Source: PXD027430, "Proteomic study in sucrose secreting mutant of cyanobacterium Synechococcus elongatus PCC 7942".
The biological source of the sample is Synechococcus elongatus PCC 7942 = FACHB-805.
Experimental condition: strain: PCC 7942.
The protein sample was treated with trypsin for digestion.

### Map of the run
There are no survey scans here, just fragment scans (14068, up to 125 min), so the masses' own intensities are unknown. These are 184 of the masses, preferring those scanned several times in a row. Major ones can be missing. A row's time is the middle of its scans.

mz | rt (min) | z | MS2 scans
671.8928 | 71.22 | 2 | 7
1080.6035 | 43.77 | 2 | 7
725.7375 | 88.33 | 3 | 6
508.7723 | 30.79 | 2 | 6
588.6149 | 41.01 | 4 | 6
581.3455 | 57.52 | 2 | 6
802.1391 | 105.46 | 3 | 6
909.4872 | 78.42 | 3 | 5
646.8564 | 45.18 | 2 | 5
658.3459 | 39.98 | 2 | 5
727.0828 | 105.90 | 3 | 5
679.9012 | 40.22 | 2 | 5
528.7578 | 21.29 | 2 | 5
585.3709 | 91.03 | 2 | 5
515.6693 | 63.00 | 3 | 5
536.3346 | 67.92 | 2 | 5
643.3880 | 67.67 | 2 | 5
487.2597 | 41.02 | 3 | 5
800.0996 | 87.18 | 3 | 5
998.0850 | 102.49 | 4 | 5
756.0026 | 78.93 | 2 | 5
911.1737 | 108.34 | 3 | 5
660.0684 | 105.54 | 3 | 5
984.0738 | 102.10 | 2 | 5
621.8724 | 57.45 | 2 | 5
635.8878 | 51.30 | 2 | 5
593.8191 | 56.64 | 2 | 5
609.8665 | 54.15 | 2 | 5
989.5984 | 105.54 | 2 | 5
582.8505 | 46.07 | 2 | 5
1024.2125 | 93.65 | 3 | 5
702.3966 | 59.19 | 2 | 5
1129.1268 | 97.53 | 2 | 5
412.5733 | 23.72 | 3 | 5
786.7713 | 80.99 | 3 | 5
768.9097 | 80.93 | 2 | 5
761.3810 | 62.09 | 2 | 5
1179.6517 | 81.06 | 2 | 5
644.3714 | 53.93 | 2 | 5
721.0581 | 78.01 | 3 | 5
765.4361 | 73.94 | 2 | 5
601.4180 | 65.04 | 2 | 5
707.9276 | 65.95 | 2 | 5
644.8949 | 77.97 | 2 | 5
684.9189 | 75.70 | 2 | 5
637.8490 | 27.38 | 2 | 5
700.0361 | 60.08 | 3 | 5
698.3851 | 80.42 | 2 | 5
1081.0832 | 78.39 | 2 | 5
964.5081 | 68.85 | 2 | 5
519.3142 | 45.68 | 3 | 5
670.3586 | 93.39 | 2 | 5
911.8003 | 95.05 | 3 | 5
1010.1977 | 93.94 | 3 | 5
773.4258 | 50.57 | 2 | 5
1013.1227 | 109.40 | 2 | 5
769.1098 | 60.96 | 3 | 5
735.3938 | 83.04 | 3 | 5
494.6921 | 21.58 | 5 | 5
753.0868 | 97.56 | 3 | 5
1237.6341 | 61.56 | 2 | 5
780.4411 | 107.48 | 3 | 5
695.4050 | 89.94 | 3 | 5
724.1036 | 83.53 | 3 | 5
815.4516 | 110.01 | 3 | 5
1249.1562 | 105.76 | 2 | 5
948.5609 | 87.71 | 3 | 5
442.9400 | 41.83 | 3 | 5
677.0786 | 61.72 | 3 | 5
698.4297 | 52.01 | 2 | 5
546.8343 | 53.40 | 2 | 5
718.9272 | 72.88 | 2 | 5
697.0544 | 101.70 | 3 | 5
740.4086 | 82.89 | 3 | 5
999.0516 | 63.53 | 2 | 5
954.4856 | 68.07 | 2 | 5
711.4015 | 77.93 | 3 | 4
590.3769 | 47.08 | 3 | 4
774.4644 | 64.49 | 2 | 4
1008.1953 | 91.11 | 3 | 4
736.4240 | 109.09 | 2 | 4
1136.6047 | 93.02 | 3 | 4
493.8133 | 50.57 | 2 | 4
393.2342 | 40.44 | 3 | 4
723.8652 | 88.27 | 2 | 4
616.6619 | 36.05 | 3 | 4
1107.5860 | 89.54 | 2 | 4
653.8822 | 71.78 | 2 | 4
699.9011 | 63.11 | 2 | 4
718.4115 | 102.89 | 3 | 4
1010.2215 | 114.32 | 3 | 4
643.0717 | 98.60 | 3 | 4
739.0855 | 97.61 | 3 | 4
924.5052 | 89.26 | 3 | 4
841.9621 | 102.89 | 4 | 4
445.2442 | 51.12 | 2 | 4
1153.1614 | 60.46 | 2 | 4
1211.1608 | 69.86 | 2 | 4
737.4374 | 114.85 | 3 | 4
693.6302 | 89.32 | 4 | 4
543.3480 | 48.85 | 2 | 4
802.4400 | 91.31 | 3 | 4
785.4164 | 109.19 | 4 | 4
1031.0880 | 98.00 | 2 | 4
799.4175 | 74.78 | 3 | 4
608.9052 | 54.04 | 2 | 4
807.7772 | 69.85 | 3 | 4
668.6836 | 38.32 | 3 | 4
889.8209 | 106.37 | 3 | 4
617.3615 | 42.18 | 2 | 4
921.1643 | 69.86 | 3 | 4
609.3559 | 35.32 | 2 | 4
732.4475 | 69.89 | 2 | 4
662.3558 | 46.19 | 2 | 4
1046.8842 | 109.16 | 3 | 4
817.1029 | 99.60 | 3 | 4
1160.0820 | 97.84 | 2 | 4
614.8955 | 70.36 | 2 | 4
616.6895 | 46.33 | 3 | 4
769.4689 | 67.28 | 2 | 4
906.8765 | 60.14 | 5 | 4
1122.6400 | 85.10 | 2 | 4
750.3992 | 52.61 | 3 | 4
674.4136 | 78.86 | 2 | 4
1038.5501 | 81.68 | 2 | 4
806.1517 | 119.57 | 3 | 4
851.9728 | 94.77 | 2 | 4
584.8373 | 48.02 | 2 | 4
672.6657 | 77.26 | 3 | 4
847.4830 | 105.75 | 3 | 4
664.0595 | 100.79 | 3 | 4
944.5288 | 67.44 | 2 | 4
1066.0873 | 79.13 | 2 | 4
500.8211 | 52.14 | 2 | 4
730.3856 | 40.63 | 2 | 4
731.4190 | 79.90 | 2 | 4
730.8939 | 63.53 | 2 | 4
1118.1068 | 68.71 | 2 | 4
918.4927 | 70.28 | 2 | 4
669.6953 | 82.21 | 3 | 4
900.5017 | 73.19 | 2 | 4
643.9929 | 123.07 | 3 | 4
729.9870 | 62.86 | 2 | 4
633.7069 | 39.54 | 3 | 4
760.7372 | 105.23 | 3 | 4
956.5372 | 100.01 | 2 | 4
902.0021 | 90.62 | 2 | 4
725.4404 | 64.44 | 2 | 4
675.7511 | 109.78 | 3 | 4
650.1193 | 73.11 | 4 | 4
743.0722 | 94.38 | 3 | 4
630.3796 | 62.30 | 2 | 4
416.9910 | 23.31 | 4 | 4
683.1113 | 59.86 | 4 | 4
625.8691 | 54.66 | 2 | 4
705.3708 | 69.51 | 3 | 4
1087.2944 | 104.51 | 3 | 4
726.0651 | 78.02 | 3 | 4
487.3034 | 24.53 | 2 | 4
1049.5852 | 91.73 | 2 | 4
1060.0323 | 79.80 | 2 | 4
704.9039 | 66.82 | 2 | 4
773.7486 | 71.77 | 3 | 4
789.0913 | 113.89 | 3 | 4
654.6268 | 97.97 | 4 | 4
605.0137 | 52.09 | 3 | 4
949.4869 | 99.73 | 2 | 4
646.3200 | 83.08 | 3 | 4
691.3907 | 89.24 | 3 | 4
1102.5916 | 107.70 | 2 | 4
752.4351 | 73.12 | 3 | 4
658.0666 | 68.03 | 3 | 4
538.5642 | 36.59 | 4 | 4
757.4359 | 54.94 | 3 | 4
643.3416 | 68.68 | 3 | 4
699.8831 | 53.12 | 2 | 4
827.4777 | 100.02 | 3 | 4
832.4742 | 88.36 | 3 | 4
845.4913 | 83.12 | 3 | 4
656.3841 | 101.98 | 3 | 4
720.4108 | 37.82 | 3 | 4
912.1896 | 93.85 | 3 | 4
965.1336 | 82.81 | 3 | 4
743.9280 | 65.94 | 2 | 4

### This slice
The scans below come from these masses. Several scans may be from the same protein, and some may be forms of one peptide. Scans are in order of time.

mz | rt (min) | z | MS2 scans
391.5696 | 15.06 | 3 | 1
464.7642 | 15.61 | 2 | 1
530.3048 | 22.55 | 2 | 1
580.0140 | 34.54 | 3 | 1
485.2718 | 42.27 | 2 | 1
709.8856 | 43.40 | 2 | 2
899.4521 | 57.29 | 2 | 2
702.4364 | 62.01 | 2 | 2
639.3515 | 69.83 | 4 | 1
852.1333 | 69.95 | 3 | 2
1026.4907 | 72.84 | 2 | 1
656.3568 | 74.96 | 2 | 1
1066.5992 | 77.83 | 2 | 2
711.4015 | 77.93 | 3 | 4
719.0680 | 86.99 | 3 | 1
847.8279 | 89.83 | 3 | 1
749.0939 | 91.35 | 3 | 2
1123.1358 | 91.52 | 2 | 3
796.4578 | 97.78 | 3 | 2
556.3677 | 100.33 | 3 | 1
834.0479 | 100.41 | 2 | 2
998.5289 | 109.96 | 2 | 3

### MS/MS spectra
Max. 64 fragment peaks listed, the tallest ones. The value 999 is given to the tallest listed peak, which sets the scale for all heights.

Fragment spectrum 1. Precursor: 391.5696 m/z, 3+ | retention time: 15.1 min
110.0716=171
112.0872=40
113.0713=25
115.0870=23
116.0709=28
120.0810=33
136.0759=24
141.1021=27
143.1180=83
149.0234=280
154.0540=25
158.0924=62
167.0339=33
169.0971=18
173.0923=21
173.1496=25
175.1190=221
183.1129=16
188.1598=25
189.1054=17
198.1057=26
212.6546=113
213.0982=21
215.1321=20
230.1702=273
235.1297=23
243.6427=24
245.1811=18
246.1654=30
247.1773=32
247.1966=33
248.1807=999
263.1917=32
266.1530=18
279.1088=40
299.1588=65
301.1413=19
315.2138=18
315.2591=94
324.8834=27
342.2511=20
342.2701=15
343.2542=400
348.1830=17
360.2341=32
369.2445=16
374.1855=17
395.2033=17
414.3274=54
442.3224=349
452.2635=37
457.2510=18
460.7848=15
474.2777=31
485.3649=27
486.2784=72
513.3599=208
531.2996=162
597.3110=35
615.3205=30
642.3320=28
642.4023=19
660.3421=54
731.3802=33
Match: unknown

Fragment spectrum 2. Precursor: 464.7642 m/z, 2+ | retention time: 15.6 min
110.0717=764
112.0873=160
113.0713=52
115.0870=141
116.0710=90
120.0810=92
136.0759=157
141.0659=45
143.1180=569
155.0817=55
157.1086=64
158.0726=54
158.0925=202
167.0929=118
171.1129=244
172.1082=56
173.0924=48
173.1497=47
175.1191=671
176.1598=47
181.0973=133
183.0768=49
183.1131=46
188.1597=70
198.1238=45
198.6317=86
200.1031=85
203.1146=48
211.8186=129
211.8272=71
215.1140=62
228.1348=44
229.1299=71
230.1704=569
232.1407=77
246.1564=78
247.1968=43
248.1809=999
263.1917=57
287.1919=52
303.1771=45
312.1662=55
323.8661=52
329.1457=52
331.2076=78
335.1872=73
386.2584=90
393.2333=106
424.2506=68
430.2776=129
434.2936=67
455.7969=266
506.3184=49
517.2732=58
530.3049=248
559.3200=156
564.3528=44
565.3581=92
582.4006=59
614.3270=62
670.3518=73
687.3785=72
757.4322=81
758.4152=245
Match: not identified

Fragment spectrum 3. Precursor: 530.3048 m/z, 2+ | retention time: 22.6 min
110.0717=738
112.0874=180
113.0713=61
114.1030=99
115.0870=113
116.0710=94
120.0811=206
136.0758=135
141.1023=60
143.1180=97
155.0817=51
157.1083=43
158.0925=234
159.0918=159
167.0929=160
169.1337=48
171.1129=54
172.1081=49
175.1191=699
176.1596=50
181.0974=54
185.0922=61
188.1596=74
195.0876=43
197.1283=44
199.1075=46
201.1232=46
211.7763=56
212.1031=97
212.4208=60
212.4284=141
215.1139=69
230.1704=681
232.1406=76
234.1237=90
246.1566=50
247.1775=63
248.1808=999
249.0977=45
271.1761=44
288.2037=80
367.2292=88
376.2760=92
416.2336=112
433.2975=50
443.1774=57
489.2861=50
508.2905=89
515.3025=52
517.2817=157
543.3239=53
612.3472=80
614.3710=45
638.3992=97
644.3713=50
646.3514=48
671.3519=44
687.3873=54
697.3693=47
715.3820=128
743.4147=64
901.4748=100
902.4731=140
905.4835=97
Match: [TMT6plex]-GETPTIGR
Confidence: 99%
Fragment annotation: 112.0874 immonium R-NH3 | 157.1083 y(1)-H2O | 158.0925 y(1)-NH3 | 175.1191 y(1) | 215.1139 y(2)-NH3 | 230.1704 intact tag | 232.1406 y(2) | 416.2336 b(2) | 489.2861 a(3) | 517.2817 b(3) | 543.3239 y(5) | 644.3713 y(6) | 687.3873 a(5) | 697.3693 b(5)-H2O | 715.3820 b(5)

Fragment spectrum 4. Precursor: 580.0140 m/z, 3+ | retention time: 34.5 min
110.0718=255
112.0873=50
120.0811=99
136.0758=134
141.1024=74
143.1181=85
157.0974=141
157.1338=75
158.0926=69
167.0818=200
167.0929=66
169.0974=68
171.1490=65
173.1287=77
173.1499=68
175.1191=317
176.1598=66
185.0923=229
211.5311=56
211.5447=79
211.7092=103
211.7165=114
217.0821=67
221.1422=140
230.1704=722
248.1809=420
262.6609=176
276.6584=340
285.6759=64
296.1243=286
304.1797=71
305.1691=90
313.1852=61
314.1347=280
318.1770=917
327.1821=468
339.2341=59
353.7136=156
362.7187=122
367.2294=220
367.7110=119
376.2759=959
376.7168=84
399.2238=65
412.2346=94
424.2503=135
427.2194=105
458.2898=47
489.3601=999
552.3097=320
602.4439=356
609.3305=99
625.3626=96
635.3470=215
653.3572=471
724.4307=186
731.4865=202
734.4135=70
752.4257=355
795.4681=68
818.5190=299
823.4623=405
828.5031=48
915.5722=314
Match: [TMT6plex]-HGQTVAPSEILK[TMT6plex]
Confidence: 99%
Fragment annotation: 110.0718 immonium H | 141.1024 internal AP-CO | 157.0974 internal PS-CO | 167.0818 internal PS-H2O | 169.0974 internal AP | 185.0923 internal PS | 217.0821 internal SE | 230.1704 intact tag | 276.6584 b(3)^2 | 296.1243 internal PSE-H2O | 314.1347 internal PSE | 318.1770 b(4)-H2O^2 | 327.1821 b(4)^2 | 339.2341 a(1) | 367.2294 b(1) | 367.7110 b(5)-H2O^2 | 376.2759 y(1) | 376.7168 b(5)^2 | 412.2346 b(6)^2 | 424.2503 b(2) | 427.2194 internal PSEI | 458.2898 y(6)^2 | 489.3601 y(2) | 552.3097 b(3) | 602.4439 y(3) | 625.3626 a(4) | 635.3470 b(4)-H2O | 653.3572 b(4) | 724.4307 a(5) | 731.4865 y(4) | 734.4135 b(5)-H2O | 752.4257 b(5) | 795.4681 a(6) | 818.5190 y(5) | 823.4623 b(6) | 915.5722 y(6)

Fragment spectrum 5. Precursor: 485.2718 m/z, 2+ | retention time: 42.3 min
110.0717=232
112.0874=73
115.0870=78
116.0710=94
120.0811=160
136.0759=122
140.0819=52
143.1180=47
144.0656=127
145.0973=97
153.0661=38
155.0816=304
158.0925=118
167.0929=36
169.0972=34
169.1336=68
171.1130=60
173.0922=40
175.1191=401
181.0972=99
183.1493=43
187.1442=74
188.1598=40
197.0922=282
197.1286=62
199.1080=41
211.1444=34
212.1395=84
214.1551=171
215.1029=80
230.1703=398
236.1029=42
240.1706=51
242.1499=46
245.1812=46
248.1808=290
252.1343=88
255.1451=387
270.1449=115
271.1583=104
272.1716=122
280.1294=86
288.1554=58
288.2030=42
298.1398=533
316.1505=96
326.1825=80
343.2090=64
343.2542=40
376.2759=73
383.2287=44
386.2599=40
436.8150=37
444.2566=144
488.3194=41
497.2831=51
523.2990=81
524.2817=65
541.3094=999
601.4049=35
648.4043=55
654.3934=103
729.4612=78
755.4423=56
Match: [Acetyl]-TATLPTAPR
Confidence: 99%
Fragment annotation: 112.0874 immonium R-NH3 | 116.0710 a(1) | 144.0656 b(1) | 145.0973 internal AT-CO | 155.0816 internal AT-H2O | 158.0925 y(1)-NH3 | 169.0972 internal AP | 171.1130 internal PT-CO | 173.0922 internal AT | 175.1191 y(1) | 181.0972 internal PT-H2O | 183.1493 internal LP-CO | 197.0922 b(2)-H2O | 199.1080 internal PT | 211.1444 internal LP | 215.1029 b(2) | 252.1343 internal PTA-H2O | 255.1451 y(2)-NH3 | 270.1449 internal PTA | 271.1583 y(5)^2 | 272.1716 y(2) | 288.1554 a(3) | 298.1398 b(3)-H2O | 316.1505 b(3) | 326.1825 y(3)-NH3 | 343.2090 y(3) | 383.2287 internal ATLP | 444.2566 y(4) | 523.2990 y(5)-H2O | 524.2817 y(5)-NH3 | 541.3094 y(5) | 654.3934 y(6) | 755.4423 y(7)

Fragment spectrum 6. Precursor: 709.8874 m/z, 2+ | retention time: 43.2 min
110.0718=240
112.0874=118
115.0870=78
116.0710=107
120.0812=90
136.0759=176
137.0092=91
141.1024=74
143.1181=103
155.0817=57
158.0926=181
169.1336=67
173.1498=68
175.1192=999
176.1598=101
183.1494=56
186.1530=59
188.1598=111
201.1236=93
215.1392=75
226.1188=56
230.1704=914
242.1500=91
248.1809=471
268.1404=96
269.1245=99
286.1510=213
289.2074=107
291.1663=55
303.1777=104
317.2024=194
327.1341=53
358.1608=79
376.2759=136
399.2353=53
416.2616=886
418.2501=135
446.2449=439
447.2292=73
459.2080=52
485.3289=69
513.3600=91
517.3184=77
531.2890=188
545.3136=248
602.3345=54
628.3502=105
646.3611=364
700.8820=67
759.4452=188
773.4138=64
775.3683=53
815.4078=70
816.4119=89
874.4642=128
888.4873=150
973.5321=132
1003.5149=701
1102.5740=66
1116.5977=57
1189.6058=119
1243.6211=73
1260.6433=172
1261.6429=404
Match: [TMT6plex]-SEVTLEDIQR
Confidence: 99%
Fragment annotation: 112.0874 immonium R-NH3 | 158.0926 y(1)-NH3 | 175.1192 y(1) | 201.1236 internal VT | 215.1392 internal TL | 230.1704 intact tag | 242.1500 internal IQ | 286.1510 y(2)-NH3 | 289.2074 a(1) | 303.1777 y(2) | 317.2024 b(1) | 358.1608 internal LED | 399.2353 y(3)-NH3 | 416.2616 y(3) | 418.2501 a(2) | 446.2449 b(2) | 459.2080 internal TLED | 517.3184 a(3) | 531.2890 y(4) | 545.3136 b(3) | 628.3502 b(4)-H2O | 646.3611 b(4) | 700.8820 precursor-H2O^2 | 759.4452 b(5) | 773.4138 y(6) | 874.4642 y(7) | 888.4873 b(6) | 973.5321 y(8) | 1003.5149 b(7) | 1102.5740 y(9) | 1116.5977 b(8)

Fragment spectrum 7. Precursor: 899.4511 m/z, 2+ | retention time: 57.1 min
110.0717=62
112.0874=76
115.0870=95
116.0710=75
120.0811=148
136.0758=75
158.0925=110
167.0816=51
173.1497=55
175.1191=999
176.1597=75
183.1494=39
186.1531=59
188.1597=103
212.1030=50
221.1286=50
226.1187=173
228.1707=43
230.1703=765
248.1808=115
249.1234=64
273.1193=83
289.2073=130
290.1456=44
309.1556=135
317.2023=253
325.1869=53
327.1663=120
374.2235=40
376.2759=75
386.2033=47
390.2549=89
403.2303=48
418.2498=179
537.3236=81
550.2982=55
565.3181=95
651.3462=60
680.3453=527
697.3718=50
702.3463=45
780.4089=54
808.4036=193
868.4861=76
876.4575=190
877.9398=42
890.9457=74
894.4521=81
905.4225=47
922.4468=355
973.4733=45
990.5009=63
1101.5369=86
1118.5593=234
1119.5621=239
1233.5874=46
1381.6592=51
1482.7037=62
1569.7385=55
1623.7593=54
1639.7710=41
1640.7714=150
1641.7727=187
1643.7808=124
Match: [TMT6plex]-STFDQNPQTFLDR
Confidence: 99%
Fragment annotation: 112.0874 immonium R-NH3 | 120.0811 immonium F | 158.0925 y(1)-NH3 | 175.1191 y(1) | 212.1030 internal NP | 221.1286 internal TF-CO | 226.1187 internal PQ | 230.1703 intact tag | 249.1234 internal TF | 273.1193 y(2)-NH3 | 289.2073 a(1) | 290.1456 y(2) | 309.1556 internal PQT-H2O | 317.2023 b(1) | 327.1663 internal PQT | 386.2033 y(3)-NH3 | 390.2549 a(2) | 403.2303 y(3) | 418.2498 b(2) | 537.3236 a(3) | 550.2982 y(4) | 565.3181 b(3) | 651.3462 y(5) | 680.3453 b(4) | 702.3463 internal PQTFLD | 780.4089 a(5) | 808.4036 b(5) | 876.4575 y(7) | 890.9457 precursor-NH3^2 | 894.4521 a(6) | 905.4225 b(6)-NH3 | 922.4468 b(6) | 973.4733 y(8)-NH3 | 990.5009 y(8) | 1101.5369 y(9)-NH3 | 1118.5593 y(9) | 1119.5621 y(9) isotope | 1233.5874 y(10)

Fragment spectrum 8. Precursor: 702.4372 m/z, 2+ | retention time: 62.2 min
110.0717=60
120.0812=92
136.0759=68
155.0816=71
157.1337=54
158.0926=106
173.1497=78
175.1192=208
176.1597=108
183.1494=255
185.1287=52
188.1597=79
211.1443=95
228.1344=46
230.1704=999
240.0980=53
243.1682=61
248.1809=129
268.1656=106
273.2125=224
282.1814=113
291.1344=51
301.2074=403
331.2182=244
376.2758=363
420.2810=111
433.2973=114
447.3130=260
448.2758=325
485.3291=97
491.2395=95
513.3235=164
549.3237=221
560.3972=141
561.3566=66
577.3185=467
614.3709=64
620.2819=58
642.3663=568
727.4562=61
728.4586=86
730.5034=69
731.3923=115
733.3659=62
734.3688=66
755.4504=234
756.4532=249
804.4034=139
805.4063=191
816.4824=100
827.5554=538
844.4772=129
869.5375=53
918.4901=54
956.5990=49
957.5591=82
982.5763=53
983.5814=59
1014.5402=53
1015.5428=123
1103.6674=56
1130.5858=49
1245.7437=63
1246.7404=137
Match: [TMT6plex]-AFEPGLLAK[TMT6plex]
Confidence: 99%
Fragment annotation: 120.0812 immonium F | 230.1704 intact tag | 268.1656 internal PGL | 273.2125 a(1) | 301.2074 b(1) | 376.2758 y(1) | 420.2810 a(2) | 447.3130 y(2) | 448.2758 b(2) | 549.3237 a(3) | 560.3972 y(3) | 577.3185 b(3) | 730.5034 y(5) | 731.3923 b(5) | 816.4824 a(6) | 827.5554 y(6) | 844.4772 b(6) | 956.5990 y(7) | 957.5591 b(7) | 1103.6674 y(8)

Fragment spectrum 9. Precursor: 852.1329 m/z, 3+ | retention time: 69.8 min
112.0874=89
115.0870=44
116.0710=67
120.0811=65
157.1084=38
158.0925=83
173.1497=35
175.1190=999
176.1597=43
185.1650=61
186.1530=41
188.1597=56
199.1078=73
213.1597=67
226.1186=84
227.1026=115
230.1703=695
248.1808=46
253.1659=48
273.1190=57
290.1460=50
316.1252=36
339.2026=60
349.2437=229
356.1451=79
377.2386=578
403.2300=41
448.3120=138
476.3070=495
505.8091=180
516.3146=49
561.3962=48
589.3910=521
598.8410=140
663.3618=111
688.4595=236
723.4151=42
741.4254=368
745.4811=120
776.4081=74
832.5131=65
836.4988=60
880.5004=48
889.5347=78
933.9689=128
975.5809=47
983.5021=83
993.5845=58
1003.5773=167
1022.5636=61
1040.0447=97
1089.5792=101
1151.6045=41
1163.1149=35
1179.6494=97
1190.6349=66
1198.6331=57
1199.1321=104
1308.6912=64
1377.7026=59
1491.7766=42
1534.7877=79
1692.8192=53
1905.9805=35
Match: [TMT6plex]-FVLVGSGNPEEGELRPQLLDR
Confidence: 99%
Fragment annotation: 112.0874 immonium R-NH3 | 120.0811 immonium F | 157.1084 y(1)-H2O | 158.0925 y(1)-NH3 | 175.1190 y(1) | 185.1650 internal VL-CO | 199.1078 internal PE-CO | 213.1597 internal VL | 226.1186 internal PQ | 227.1026 internal PE | 230.1703 intact tag | 273.1190 y(2)-NH3 | 290.1460 y(2) | 316.1252 internal GSGN | 339.2026 internal PQL | 349.2437 a(1) | 356.1451 internal PEE | 377.2386 b(1) | 403.2300 y(3) | 448.3120 a(2) | 476.3070 b(2) | 505.8091 y(8)^2 | 516.3146 y(4) | 561.3962 a(3) | 589.3910 b(3) | 598.8410 y(10)^2 | 663.3618 y(11)^2 | 688.4595 b(4) | 723.4151 y(6)-H2O | 741.4254 y(6) | 745.4811 b(5) | 776.4081 y(13)^2 | 832.5131 b(6) | 880.5004 y(7)-NH3 | 889.5347 b(7) | 933.9689 y(17)^2 | 975.5809 a(8) | 983.5021 y(18)^2 | 993.5845 y(8)-NH3 | 1003.5773 b(8) | 1040.0447 y(19)^2 | 1089.5792 y(20)^2 | 1179.6494 y(10)-NH3 | 1190.6349 b(20)^2 | 1308.6912 y(11)-NH3 | 1534.7877 y(13)-NH3

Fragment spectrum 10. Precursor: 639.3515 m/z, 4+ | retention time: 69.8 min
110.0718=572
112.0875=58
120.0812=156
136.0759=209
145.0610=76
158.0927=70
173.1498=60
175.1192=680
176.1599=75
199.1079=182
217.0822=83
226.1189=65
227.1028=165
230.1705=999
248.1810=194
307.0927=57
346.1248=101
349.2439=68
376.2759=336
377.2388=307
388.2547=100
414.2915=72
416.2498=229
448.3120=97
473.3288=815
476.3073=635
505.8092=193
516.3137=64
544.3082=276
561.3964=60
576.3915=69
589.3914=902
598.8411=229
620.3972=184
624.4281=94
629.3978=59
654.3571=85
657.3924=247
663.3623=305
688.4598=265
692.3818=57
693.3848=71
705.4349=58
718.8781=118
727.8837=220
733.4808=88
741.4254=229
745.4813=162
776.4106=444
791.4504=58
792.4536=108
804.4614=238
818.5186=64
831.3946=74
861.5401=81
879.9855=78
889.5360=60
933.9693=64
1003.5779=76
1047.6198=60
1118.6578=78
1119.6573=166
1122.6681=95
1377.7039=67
The same neutral mass as scan 9, at another charge and at about the same time. Recurring here: scan 9's y(1), y(4), y(6), y(8)^2, y(10)^2, y(11)^2, y(13)^2 and y(17)^2.
Match: [TMT6plex]-FVLVGSGNPEEGELRPQLLDR
Confidence: 99%
Fragment annotation: 112.0875 immonium R-NH3 | 120.0812 immonium F | 145.0610 internal GS | 158.0927 y(1)-NH3 | 175.1192 y(1) | 199.1079 internal PE-CO | 226.1189 internal PQ | 227.1028 internal PE | 230.1705 intact tag | 349.2439 a(1) | 377.2388 b(1) | 448.3120 a(2) | 476.3073 b(2) | 505.8092 y(8)^2 | 516.3137 y(4) | 561.3964 a(3) | 589.3914 b(3) | 598.8411 y(10)^2 | 654.3571 y(11)-H2O^2 | 663.3623 y(11)^2 | 688.4598 b(4) | 718.8781 y(12)-H2O^2 | 727.8837 y(12)^2 | 741.4254 y(6) | 745.4813 b(5) | 776.4106 y(13)^2 | 861.5401 a(7) | 889.5360 b(7) | 933.9693 y(17)^2 | 1003.5779 b(8)

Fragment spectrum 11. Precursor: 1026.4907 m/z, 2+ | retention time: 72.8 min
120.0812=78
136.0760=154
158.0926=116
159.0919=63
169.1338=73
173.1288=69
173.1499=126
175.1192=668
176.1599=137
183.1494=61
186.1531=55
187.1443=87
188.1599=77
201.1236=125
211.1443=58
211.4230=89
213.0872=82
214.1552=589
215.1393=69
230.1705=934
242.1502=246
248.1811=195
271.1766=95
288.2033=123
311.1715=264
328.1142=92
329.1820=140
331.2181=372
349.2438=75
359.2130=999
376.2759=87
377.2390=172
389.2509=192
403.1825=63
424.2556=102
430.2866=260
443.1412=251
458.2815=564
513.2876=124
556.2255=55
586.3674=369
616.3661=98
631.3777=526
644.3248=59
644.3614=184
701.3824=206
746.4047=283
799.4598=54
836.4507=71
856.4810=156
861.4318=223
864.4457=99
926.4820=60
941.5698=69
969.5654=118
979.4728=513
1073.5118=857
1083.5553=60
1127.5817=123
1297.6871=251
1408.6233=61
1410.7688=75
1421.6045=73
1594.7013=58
Match: [TMT6plex]-EVWGYDPDDDIETIR
Confidence: 99%
Fragment annotation: 136.0760 immonium Y | 158.0926 y(1)-NH3 | 159.0919 immonium W | 175.1192 y(1) | 187.1443 internal TI-CO | 213.0872 internal DP | 215.1393 internal TI | 230.1705 intact tag | 271.1766 y(2)-NH3 | 288.2033 y(2) | 328.1142 internal DPD | 331.2181 a(1) | 359.2130 b(1) | 389.2509 y(3) | 430.2866 a(2) | 443.1412 internal DPDD | 458.2815 b(2) | 556.2255 internal PDDDI | 616.3661 a(3) | 631.3777 y(5) | 644.3614 b(3) | 701.3824 b(4) | 746.4047 y(6) | 836.4507 a(5) | 861.4318 y(7) | 864.4457 b(5) | 979.4728 b(6) | 1073.5118 y(9) | 1408.6233 y(12) | 1421.6045 b(10) | 1594.7013 y(13)

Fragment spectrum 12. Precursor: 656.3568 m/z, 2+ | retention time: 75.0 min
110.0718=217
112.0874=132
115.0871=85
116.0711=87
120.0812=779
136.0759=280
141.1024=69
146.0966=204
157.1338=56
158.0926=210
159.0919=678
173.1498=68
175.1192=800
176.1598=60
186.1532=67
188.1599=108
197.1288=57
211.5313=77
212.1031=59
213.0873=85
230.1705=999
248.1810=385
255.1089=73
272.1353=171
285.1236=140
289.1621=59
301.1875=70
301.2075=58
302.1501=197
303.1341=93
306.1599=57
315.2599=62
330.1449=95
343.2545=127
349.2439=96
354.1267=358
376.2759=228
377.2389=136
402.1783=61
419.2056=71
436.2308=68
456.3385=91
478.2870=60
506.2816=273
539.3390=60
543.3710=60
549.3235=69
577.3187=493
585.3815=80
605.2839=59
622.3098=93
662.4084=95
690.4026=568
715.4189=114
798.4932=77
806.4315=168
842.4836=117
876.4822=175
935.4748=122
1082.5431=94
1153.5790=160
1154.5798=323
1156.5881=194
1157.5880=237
Match: [TMT6plex]-FEAIWFNR
Confidence: 99%
Fragment annotation: 112.0874 immonium R-NH3 | 120.0812 immonium F | 158.0926 y(1)-NH3 | 159.0919 immonium W | 175.1192 y(1) | 230.1705 intact tag | 272.1353 y(2)-NH3 | 289.1621 y(2) | 349.2439 a(1) | 377.2389 b(1) | 419.2056 y(3)-NH3 | 436.2308 y(3) | 478.2870 a(2) | 506.2816 b(2) | 549.3235 a(3) | 577.3187 b(3) | 605.2839 y(4)-NH3 | 622.3098 y(4) | 662.4084 a(4) | 690.4026 b(4) | 806.4315 y(6) | 876.4822 b(5) | 935.4748 y(7)

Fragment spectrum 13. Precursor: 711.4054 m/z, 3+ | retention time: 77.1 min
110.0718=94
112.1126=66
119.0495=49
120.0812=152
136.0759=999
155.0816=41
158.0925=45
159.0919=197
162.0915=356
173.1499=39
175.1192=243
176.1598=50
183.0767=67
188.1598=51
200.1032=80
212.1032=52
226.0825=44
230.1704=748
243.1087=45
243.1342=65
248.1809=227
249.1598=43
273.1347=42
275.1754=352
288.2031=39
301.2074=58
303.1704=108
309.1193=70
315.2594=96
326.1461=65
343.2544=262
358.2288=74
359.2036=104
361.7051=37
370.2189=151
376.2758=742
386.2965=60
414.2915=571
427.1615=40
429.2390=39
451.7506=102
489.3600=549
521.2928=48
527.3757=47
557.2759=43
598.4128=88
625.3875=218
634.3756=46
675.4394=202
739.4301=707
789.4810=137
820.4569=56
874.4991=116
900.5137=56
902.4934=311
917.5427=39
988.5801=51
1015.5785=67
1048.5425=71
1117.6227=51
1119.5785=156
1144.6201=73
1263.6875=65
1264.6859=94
Match: [TMT6plex]-LAPNNYIEAQNWLK[TMT6plex]
Confidence: 99%
Fragment annotation: 136.0759 immonium Y | 159.0919 immonium W | 200.1032 internal AQ | 212.1032 internal PN | 230.1704 intact tag | 243.1087 internal QN | 243.1342 internal IE | 315.2594 a(1) | 326.1461 internal PNN | 343.2544 b(1) | 376.2758 y(1) | 386.2965 a(2) | 414.2915 b(2) | 489.3600 y(2) | 625.3875 b(4) | 675.4394 y(3) | 739.4301 b(5) | 789.4810 y(4) | 874.4991 a(6) | 900.5137 y(5)-NH3 | 902.4934 b(6) | 917.5427 y(5) | 988.5801 y(6) | 1015.5785 b(7) | 1117.6227 y(7) | 1144.6201 b(8)

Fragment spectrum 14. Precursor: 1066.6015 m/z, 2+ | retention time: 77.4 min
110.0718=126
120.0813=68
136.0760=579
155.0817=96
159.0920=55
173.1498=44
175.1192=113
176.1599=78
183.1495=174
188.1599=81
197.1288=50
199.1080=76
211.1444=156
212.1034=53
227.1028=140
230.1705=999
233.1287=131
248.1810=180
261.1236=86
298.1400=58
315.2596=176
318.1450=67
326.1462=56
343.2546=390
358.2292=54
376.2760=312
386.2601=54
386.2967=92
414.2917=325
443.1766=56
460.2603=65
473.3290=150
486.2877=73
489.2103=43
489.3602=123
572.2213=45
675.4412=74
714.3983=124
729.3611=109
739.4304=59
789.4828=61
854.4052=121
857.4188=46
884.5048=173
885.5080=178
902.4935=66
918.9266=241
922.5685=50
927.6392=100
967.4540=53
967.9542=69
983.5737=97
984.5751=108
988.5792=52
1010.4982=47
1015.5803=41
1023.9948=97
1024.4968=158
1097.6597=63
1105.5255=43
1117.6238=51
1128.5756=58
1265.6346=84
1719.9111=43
The same neutral mass as scan 13, in a different charge state and at about the same time. The peaks in common include scan 13's b(6), b(7), y(1), y(2), y(3), y(4), y(6) and y(7).
Match: [TMT6plex]-LAPNNYIEAQNWLK[TMT6plex]
Confidence: 99%
Fragment annotation: 136.0760 immonium Y | 159.0920 immonium W | 230.1705 intact tag | 315.2596 a(1) | 326.1462 internal PNN | 343.2546 b(1) | 376.2760 y(1) | 386.2967 a(2) | 414.2917 b(2) | 489.2103 internal PNNY | 489.3602 y(2) | 675.4412 y(3) | 739.4304 b(5) | 789.4828 y(4) | 902.4935 b(6) | 988.5792 y(6) | 1015.5803 b(7) | 1117.6238 y(7)

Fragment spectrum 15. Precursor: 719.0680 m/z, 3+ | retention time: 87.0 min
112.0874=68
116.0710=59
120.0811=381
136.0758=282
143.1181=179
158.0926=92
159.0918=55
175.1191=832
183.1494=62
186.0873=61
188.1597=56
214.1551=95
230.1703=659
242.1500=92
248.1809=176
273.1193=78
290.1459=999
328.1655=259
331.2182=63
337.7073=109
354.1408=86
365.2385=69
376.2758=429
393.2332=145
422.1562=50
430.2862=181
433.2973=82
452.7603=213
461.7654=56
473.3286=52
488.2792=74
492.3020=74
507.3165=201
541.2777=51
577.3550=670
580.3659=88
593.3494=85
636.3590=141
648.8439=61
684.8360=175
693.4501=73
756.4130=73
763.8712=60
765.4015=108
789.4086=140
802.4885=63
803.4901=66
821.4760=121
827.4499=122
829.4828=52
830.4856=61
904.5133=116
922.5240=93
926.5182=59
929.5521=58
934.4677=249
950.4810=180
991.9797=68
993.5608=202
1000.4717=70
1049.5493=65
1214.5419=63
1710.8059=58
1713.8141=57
Match: [TMT6plex]-TVFPFTAIVGQEEMK[TMT6plex]
Confidence: 99%
Fragment annotation: 120.0811 immonium F | 230.1703 intact tag | 331.2182 b(1) | 376.2758 y(1) | 430.2862 b(2) | 507.3165 y(2) | 577.3550 b(3) | 636.3590 y(3) | 765.4015 y(4) | 821.4760 b(5) | 904.5133 b(6)-H2O | 922.5240 b(6) | 950.4810 y(6) | 993.5608 b(7) | 1049.5493 y(7)

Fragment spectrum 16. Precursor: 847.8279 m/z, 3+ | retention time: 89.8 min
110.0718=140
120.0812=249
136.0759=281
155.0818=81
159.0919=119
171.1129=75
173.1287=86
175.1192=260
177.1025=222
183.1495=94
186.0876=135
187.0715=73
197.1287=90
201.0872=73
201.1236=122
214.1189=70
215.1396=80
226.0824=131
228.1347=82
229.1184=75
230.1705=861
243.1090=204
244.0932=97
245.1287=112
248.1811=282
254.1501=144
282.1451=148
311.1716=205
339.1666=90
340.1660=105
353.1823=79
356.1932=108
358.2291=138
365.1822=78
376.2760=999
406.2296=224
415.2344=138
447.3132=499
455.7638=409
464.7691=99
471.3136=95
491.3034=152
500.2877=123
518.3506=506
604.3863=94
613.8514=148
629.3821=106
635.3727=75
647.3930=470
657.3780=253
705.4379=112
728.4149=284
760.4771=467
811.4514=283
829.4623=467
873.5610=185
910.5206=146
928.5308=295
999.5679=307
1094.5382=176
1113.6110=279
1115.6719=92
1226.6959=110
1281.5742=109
Match: [TMT6plex]-QLGEATVANLTVNQLLEAAK[TMT6plex]
Confidence: 99%
Fragment annotation: 171.1129 internal LG | 173.1287 internal TV-CO | 186.0876 internal AN | 187.0715 internal GE | 197.1287 internal LT-H2O | 201.0872 internal EA | 201.1236 internal TV | 214.1189 internal VN | 215.1396 internal LT | 228.1347 internal NL | 230.1705 intact tag | 243.1090 internal NQ | 356.1932 internal NQL | 358.2291 b(1) | 376.2760 y(1) | 447.3132 y(2) | 471.3136 b(2) | 518.3506 y(3) | 629.3821 y(4)-H2O | 647.3930 y(4) | 657.3780 b(4) | 728.4149 b(5) | 760.4771 y(5) | 811.4514 b(6)-H2O | 829.4623 b(6) | 873.5610 y(6) | 910.5206 b(7)-H2O | 928.5308 b(7) | 999.5679 b(8) | 1113.6110 b(9) | 1115.6719 y(8) | 1226.6959 b(10)

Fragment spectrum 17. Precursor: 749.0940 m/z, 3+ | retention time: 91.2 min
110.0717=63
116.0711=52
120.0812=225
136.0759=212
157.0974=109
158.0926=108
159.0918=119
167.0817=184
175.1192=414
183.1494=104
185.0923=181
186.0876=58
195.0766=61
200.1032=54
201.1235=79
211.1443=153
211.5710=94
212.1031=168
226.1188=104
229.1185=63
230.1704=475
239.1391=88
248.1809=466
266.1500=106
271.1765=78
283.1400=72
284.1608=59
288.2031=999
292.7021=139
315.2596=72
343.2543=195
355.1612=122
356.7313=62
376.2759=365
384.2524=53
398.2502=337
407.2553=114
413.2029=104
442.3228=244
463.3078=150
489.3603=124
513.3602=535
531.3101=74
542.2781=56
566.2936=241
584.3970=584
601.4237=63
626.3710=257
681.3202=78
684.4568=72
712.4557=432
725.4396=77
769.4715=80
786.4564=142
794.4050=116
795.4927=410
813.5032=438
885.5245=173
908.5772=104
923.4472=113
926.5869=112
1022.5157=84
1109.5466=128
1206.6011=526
Match: [TMT6plex]-IVAAQTLLPSVELDYDLR
Confidence: 99%
Fragment annotation: 136.0759 immonium Y | 157.0974 internal PS-CO | 158.0926 y(1)-NH3 | 167.0817 internal PS-H2O | 175.1192 y(1) | 183.1494 internal LP-CO | 185.0923 internal PS | 200.1032 internal AQ | 201.1235 internal VE-CO | 211.1443 internal LP | 229.1185 internal VE | 230.1704 intact tag | 266.1500 internal PSV-H2O | 271.1765 y(2)-NH3 | 284.1608 internal PSV | 288.2031 y(2) | 315.2596 a(1) | 343.2543 b(1) | 413.2029 internal PSVE | 442.3228 b(2) | 513.3602 b(3) | 566.2936 y(4) | 584.3970 b(4) | 681.3202 y(5) | 684.4568 a(5) | 712.4557 b(5) | 794.4050 y(6) | 795.4927 b(6)-H2O | 813.5032 b(6) | 908.5772 b(7)-H2O | 923.4472 y(7) | 926.5869 b(7) | 1022.5157 y(8) | 1109.5466 y(9) | 1206.6011 y(10)

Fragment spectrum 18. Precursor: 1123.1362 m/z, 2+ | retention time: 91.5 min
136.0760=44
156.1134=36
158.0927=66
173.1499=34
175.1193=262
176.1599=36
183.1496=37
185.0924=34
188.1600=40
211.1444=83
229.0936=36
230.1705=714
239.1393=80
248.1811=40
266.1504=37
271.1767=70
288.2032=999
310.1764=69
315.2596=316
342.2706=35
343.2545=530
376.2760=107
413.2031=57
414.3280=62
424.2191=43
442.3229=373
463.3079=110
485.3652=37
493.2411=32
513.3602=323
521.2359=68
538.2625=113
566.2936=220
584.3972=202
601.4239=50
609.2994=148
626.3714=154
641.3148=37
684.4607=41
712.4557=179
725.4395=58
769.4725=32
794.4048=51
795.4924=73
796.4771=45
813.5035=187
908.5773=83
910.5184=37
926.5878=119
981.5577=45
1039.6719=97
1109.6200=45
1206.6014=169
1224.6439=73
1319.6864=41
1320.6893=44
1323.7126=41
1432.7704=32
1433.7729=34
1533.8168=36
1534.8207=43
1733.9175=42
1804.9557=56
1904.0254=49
Same neutral mass as scan 17, at another charge and at about the same time. Recurring here: that scan's b(5), b(6), b(7), y(1), y(2), y(4), y(6) and y(10).
Match: [TMT6plex]-IVAAQTLLPSVELDYDLR
Confidence: 99%
Fragment annotation: 136.0760 immonium Y | 158.0927 y(1)-NH3 | 175.1193 y(1) | 183.1496 internal LP-CO | 185.0924 internal PS | 211.1444 internal LP | 230.1705 intact tag | 271.1767 y(2)-NH3 | 288.2032 y(2) | 315.2596 a(1) | 343.2545 b(1) | 413.2031 internal PSVE | 414.3280 a(2) | 442.3229 b(2) | 485.3652 a(3) | 513.3602 b(3) | 566.2936 y(4) | 584.3972 b(4) | 641.3148 internal PSVELD | 684.4607 a(5) | 712.4557 b(5) | 794.4048 y(6) | 795.4924 b(6)-H2O | 796.4771 b(6)-NH3 | 813.5035 b(6) | 908.5773 b(7)-H2O | 926.5878 b(7) | 1039.6719 b(8) | 1206.6014 y(10) | 1319.6864 y(11) | 1320.6893 y(11) isotope | 1432.7704 y(12) | 1433.7729 y(12) isotope | 1533.8168 y(13) | 1534.8207 y(13) isotope

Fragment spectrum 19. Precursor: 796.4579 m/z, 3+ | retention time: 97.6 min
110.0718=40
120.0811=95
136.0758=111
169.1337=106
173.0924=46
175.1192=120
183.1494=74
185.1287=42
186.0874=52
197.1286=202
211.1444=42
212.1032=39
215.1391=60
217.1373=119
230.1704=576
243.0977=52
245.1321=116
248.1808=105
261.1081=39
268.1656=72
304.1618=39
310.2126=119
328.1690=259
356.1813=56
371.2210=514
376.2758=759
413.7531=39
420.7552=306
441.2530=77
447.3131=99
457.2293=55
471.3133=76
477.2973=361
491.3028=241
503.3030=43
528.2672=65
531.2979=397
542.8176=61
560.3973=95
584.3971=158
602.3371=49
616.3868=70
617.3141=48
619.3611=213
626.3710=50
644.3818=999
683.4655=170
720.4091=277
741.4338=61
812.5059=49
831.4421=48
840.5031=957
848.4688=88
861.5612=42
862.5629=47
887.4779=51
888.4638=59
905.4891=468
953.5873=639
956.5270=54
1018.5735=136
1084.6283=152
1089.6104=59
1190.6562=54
Match: [TMT6plex]-TAEIPVLMLTALGQTQDK[TMT6plex]
Confidence: 99%
Fragment annotation: 169.1337 internal PV-CO | 173.0924 internal TA | 183.1494 internal IP-CO | 185.1287 internal AL | 186.0874 internal GQ | 197.1286 internal PV | 211.1444 internal IP | 215.1391 internal LT | 217.1373 internal LM-CO | 230.1704 intact tag | 245.1321 internal LM | 310.2126 internal IPV | 376.2758 y(1) | 441.2530 internal PVLM | 491.3028 y(2) | 503.3030 a(3) | 531.2979 b(3) | 602.3371 y(3)-NH3 | 616.3868 a(4) | 619.3611 y(3) | 626.3710 b(4)-H2O | 644.3818 b(4) | 720.4091 y(4) | 741.4338 b(5) | 812.5059 a(6) | 831.4421 y(5)-NH3 | 840.5031 b(6) | 848.4688 y(5) | 887.4779 y(6)-H2O | 888.4638 y(6)-NH3 | 905.4891 y(6) | 953.5873 b(7) | 1018.5735 y(7) | 1084.6283 b(8) | 1089.6104 y(8) | 1190.6562 y(9)

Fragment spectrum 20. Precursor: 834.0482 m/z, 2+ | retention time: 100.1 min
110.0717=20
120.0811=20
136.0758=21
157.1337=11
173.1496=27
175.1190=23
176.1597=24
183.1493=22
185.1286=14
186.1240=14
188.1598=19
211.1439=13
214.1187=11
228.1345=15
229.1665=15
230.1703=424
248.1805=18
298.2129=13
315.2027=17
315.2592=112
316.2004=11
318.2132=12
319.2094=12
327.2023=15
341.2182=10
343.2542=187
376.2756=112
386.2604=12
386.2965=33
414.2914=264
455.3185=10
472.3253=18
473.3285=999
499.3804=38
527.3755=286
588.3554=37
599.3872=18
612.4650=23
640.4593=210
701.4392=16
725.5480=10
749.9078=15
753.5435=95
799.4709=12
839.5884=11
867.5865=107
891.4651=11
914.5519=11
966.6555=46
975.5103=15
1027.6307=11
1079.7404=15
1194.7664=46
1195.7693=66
Match: [TMT6plex]-LALLLNVIDPK[TMT6plex]
Confidence: 99%
Fragment annotation: 157.1337 internal AL-CO | 185.1286 internal AL | 186.1240 internal NV-CO | 214.1187 internal NV | 228.1345 internal LN | 230.1703 intact tag | 298.2129 internal ALL | 315.2592 a(1) | 327.2023 internal LNV | 341.2182 internal LLN | 343.2542 b(1) | 376.2756 y(1) | 386.2965 a(2) | 414.2914 b(2) | 455.3185 y(2)-H2O | 473.3285 y(2) | 499.3804 a(3) | 527.3755 b(3) | 588.3554 y(3) | 612.4650 a(4) | 640.4593 b(4) | 701.4392 y(4) | 725.5480 a(5) | 753.5435 b(5) | 839.5884 a(6) | 867.5865 b(6) | 914.5519 y(6) | 966.6555 b(7) | 1027.6307 y(7) | 1079.7404 b(8) | 1194.7664 b(9) | 1195.7693 b(9) isotope

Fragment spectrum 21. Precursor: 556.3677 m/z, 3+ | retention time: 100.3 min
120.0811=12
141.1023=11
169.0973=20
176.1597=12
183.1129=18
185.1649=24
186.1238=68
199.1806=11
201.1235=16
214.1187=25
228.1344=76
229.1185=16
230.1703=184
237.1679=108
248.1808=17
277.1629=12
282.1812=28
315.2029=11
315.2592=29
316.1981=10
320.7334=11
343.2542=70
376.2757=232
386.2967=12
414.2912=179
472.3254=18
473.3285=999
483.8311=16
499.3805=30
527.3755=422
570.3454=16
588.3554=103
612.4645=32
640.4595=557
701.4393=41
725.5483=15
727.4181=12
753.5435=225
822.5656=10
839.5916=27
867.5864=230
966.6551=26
Same neutral mass as scan 20, in a different charge state and at about the same time. Shared peaks include that scan's b(4), b(5), b(6), b(7), y(1), y(2), y(3) and y(4).
Match: [TMT6plex]-LALLLNVIDPK[TMT6plex]
Confidence: 99%
Fragment annotation: 186.1238 internal NV-CO | 201.1235 internal ID-CO | 214.1187 internal NV | 228.1344 internal LN | 229.1185 internal ID | 230.1703 intact tag | 237.1679 y(2)^2 | 315.2592 a(1) | 343.2542 b(1) | 376.2757 y(1) | 386.2967 a(2) | 414.2912 b(2) | 473.3285 y(2) | 499.3805 a(3) | 527.3755 b(3) | 570.3454 y(3)-H2O | 588.3554 y(3) | 612.4645 a(4) | 640.4595 b(4) | 701.4393 y(4) | 725.5483 a(5) | 753.5435 b(5) | 839.5916 a(6) | 867.5864 b(6) | 966.6551 b(7)

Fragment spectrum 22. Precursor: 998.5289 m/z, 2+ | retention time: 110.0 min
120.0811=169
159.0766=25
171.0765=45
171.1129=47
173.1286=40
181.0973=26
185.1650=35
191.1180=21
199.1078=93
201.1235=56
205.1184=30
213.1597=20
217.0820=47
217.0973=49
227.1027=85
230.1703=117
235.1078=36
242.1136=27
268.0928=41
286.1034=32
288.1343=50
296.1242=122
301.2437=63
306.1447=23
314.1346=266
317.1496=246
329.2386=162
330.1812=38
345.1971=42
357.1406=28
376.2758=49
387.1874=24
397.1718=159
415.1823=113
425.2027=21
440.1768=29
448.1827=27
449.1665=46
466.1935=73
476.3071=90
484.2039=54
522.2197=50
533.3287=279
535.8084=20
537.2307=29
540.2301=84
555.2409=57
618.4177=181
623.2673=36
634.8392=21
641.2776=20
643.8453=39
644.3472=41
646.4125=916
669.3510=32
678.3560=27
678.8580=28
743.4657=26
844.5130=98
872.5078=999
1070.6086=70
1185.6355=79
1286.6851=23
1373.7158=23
Match: [TMT6plex]-VFGLPEPTDTSAFSLVS
Confidence: 99%
Fragment annotation: 120.0811 immonium F | 159.0766 internal SA | 171.1129 internal GL | 173.1286 internal SL-CO | 181.0973 internal PT-H2O | 185.1650 internal LV-CO | 199.1078 internal PT | 201.1235 internal SL | 205.1184 y(2) | 213.1597 internal LV | 217.0820 internal TD | 217.0973 internal FS-H2O | 227.1027 internal PE | 230.1703 intact tag | 235.1078 internal FS | 288.1343 internal SAF-H2O | 296.1242 internal PTD-H2O | 301.2437 a(1) | 306.1447 internal SAF | 314.1346 internal PTD | 329.2386 b(1) | 415.1823 internal PTDT | 425.2027 internal PEPT | 476.3071 b(2) | 533.3287 b(3) | 540.2301 internal PEPTD | 618.4177 a(4) | 641.2776 internal PEPTDT | 646.4125 b(4) | 743.4657 b(5) | 844.5130 a(6) | 872.5078 b(6) | 1070.6086 b(8) | 1185.6355 b(9) | 1286.6851 b(10) | 1373.7158 b(11)

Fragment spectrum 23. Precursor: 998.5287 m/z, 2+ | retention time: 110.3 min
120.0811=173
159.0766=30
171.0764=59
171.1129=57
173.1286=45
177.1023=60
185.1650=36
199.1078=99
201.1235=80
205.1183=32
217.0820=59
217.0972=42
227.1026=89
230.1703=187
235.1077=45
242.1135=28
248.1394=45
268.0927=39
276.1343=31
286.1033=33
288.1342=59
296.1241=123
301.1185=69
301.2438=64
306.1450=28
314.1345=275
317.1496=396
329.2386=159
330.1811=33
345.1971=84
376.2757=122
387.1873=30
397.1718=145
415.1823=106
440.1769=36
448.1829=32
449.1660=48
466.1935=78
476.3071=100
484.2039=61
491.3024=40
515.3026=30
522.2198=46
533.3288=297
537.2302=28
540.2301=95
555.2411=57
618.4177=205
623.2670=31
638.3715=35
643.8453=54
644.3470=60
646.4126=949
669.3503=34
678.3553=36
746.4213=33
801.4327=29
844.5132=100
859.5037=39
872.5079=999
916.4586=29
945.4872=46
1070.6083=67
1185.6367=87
Same precursor as scan 22 and at about the same time. The peaks in common include that scan's b(1), b(2), b(3), b(4), b(6), b(8), b(9) and y(2).
Match: [TMT6plex]-VFGLPEPTDTSAFSLVS
Confidence: 99%
Fragment annotation: 120.0811 immonium F | 159.0766 internal SA | 171.1129 internal GL | 173.1286 internal SL-CO | 199.1078 internal PT | 201.1235 internal SL | 205.1183 y(2) | 217.0820 internal TD | 217.0972 internal FS-H2O | 227.1026 internal PE | 230.1703 intact tag | 235.1077 internal FS | 288.1342 internal SAF-H2O | 296.1241 internal PTD-H2O | 301.2438 a(1) | 306.1450 internal SAF | 314.1345 internal PTD | 329.2386 b(1) | 415.1823 internal PTDT | 476.3071 b(2) | 533.3288 b(3) | 540.2301 internal PEPTD | 618.4177 a(4) | 646.4126 b(4) | 844.5132 a(6) | 872.5079 b(6) | 1070.6083 b(8) | 1185.6367 b(9)

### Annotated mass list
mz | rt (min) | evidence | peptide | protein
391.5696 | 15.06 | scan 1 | no label | -
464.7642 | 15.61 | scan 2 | no label | -
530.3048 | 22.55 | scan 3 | [TMT6plex]-GETPTIGR | Mg-protoporphyrin IX chelatase (Q31QQ4)
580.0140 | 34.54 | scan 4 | [TMT6plex]-HGQTVAPSEILK[TMT6plex] | rpaA
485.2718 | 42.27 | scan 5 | [Acetyl]-TATLPTAPR | Mg-protoporphyrin IX chelatase (Q31QQ4)
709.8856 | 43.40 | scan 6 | [TMT6plex]-SEVTLEDIQR | Mg-protoporphyrin IX chelatase (Q31QQ4)
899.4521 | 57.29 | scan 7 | [TMT6plex]-STFDQNPQTFLDR | Mg-protoporphyrin IX chelatase (Q31QQ4)
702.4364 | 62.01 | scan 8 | [TMT6plex]-AFEPGLLAK[TMT6plex] | Mg-protoporphyrin IX chelatase (Q31QQ4)
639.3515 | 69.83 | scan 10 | [TMT6plex]-FVLVGSGNPEEGELRPQLLDR | Mg-protoporphyrin IX chelatase (Q31QQ4)
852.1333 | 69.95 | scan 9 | [TMT6plex]-FVLVGSGNPEEGELRPQLLDR | Mg-protoporphyrin IX chelatase (Q31QQ4)
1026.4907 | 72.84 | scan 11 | [TMT6plex]-EVWGYDPDDDIETIR | rpaA
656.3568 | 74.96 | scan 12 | [TMT6plex]-FEAIWFNR | rpaA
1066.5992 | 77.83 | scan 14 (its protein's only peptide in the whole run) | [TMT6plex]-LAPNNYIEAQNWLK[TMT6plex] | ycf3 (rests on one peptide)
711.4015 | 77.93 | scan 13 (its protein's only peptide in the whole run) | [TMT6plex]-LAPNNYIEAQNWLK[TMT6plex] | ycf3 (rests on one peptide)
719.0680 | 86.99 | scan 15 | [TMT6plex]-TVFPFTAIVGQEEMK[TMT6plex] | Mg-protoporphyrin IX chelatase (Q31QQ4)
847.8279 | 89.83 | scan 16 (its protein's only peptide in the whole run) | [TMT6plex]-QLGEATVANLTVNQLLEAAK[TMT6plex] | Uncharacterized protein (Q31PB1) (rests on one peptide)
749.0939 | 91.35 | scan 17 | [TMT6plex]-IVAAQTLLPSVELDYDLR | Mg-protoporphyrin IX chelatase (Q31QQ4)
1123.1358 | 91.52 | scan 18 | [TMT6plex]-IVAAQTLLPSVELDYDLR | Mg-protoporphyrin IX chelatase (Q31QQ4)
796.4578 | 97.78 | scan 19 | [TMT6plex]-TAEIPVLMLTALGQTQDK[TMT6plex] | rpaA
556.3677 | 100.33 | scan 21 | [TMT6plex]-LALLLNVIDPK[TMT6plex] | Mg-protoporphyrin IX chelatase (Q31QQ4)
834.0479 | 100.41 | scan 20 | [TMT6plex]-LALLLNVIDPK[TMT6plex] | Mg-protoporphyrin IX chelatase (Q31QQ4)
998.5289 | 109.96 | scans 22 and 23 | [TMT6plex]-VFGLPEPTDTSAFSLVS | Mg-protoporphyrin IX chelatase (Q31QQ4)

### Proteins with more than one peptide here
- Scans 3, 5, 6, 7, 8, 9, 10, 15, 17, 18, 20, 21, 22 and 23: 10 peptides of Mg-protoporphyrin IX chelatase (Synpcc7942_0583, Q31QQ4). These scans cover residues 2-10, 12-37, 94-101, 134-142, 188-208, 232-244, 256-273, 308-317 and 348-364 of its 364 residues.
- Scans 4, 11, 12 and 19: 4 peptides of DNA-binding dual master transcriptional regulator RpaA (rpaA, Q31S42). These scans cover residues 74-91, 148-155 and 174-200 of its 249 residues.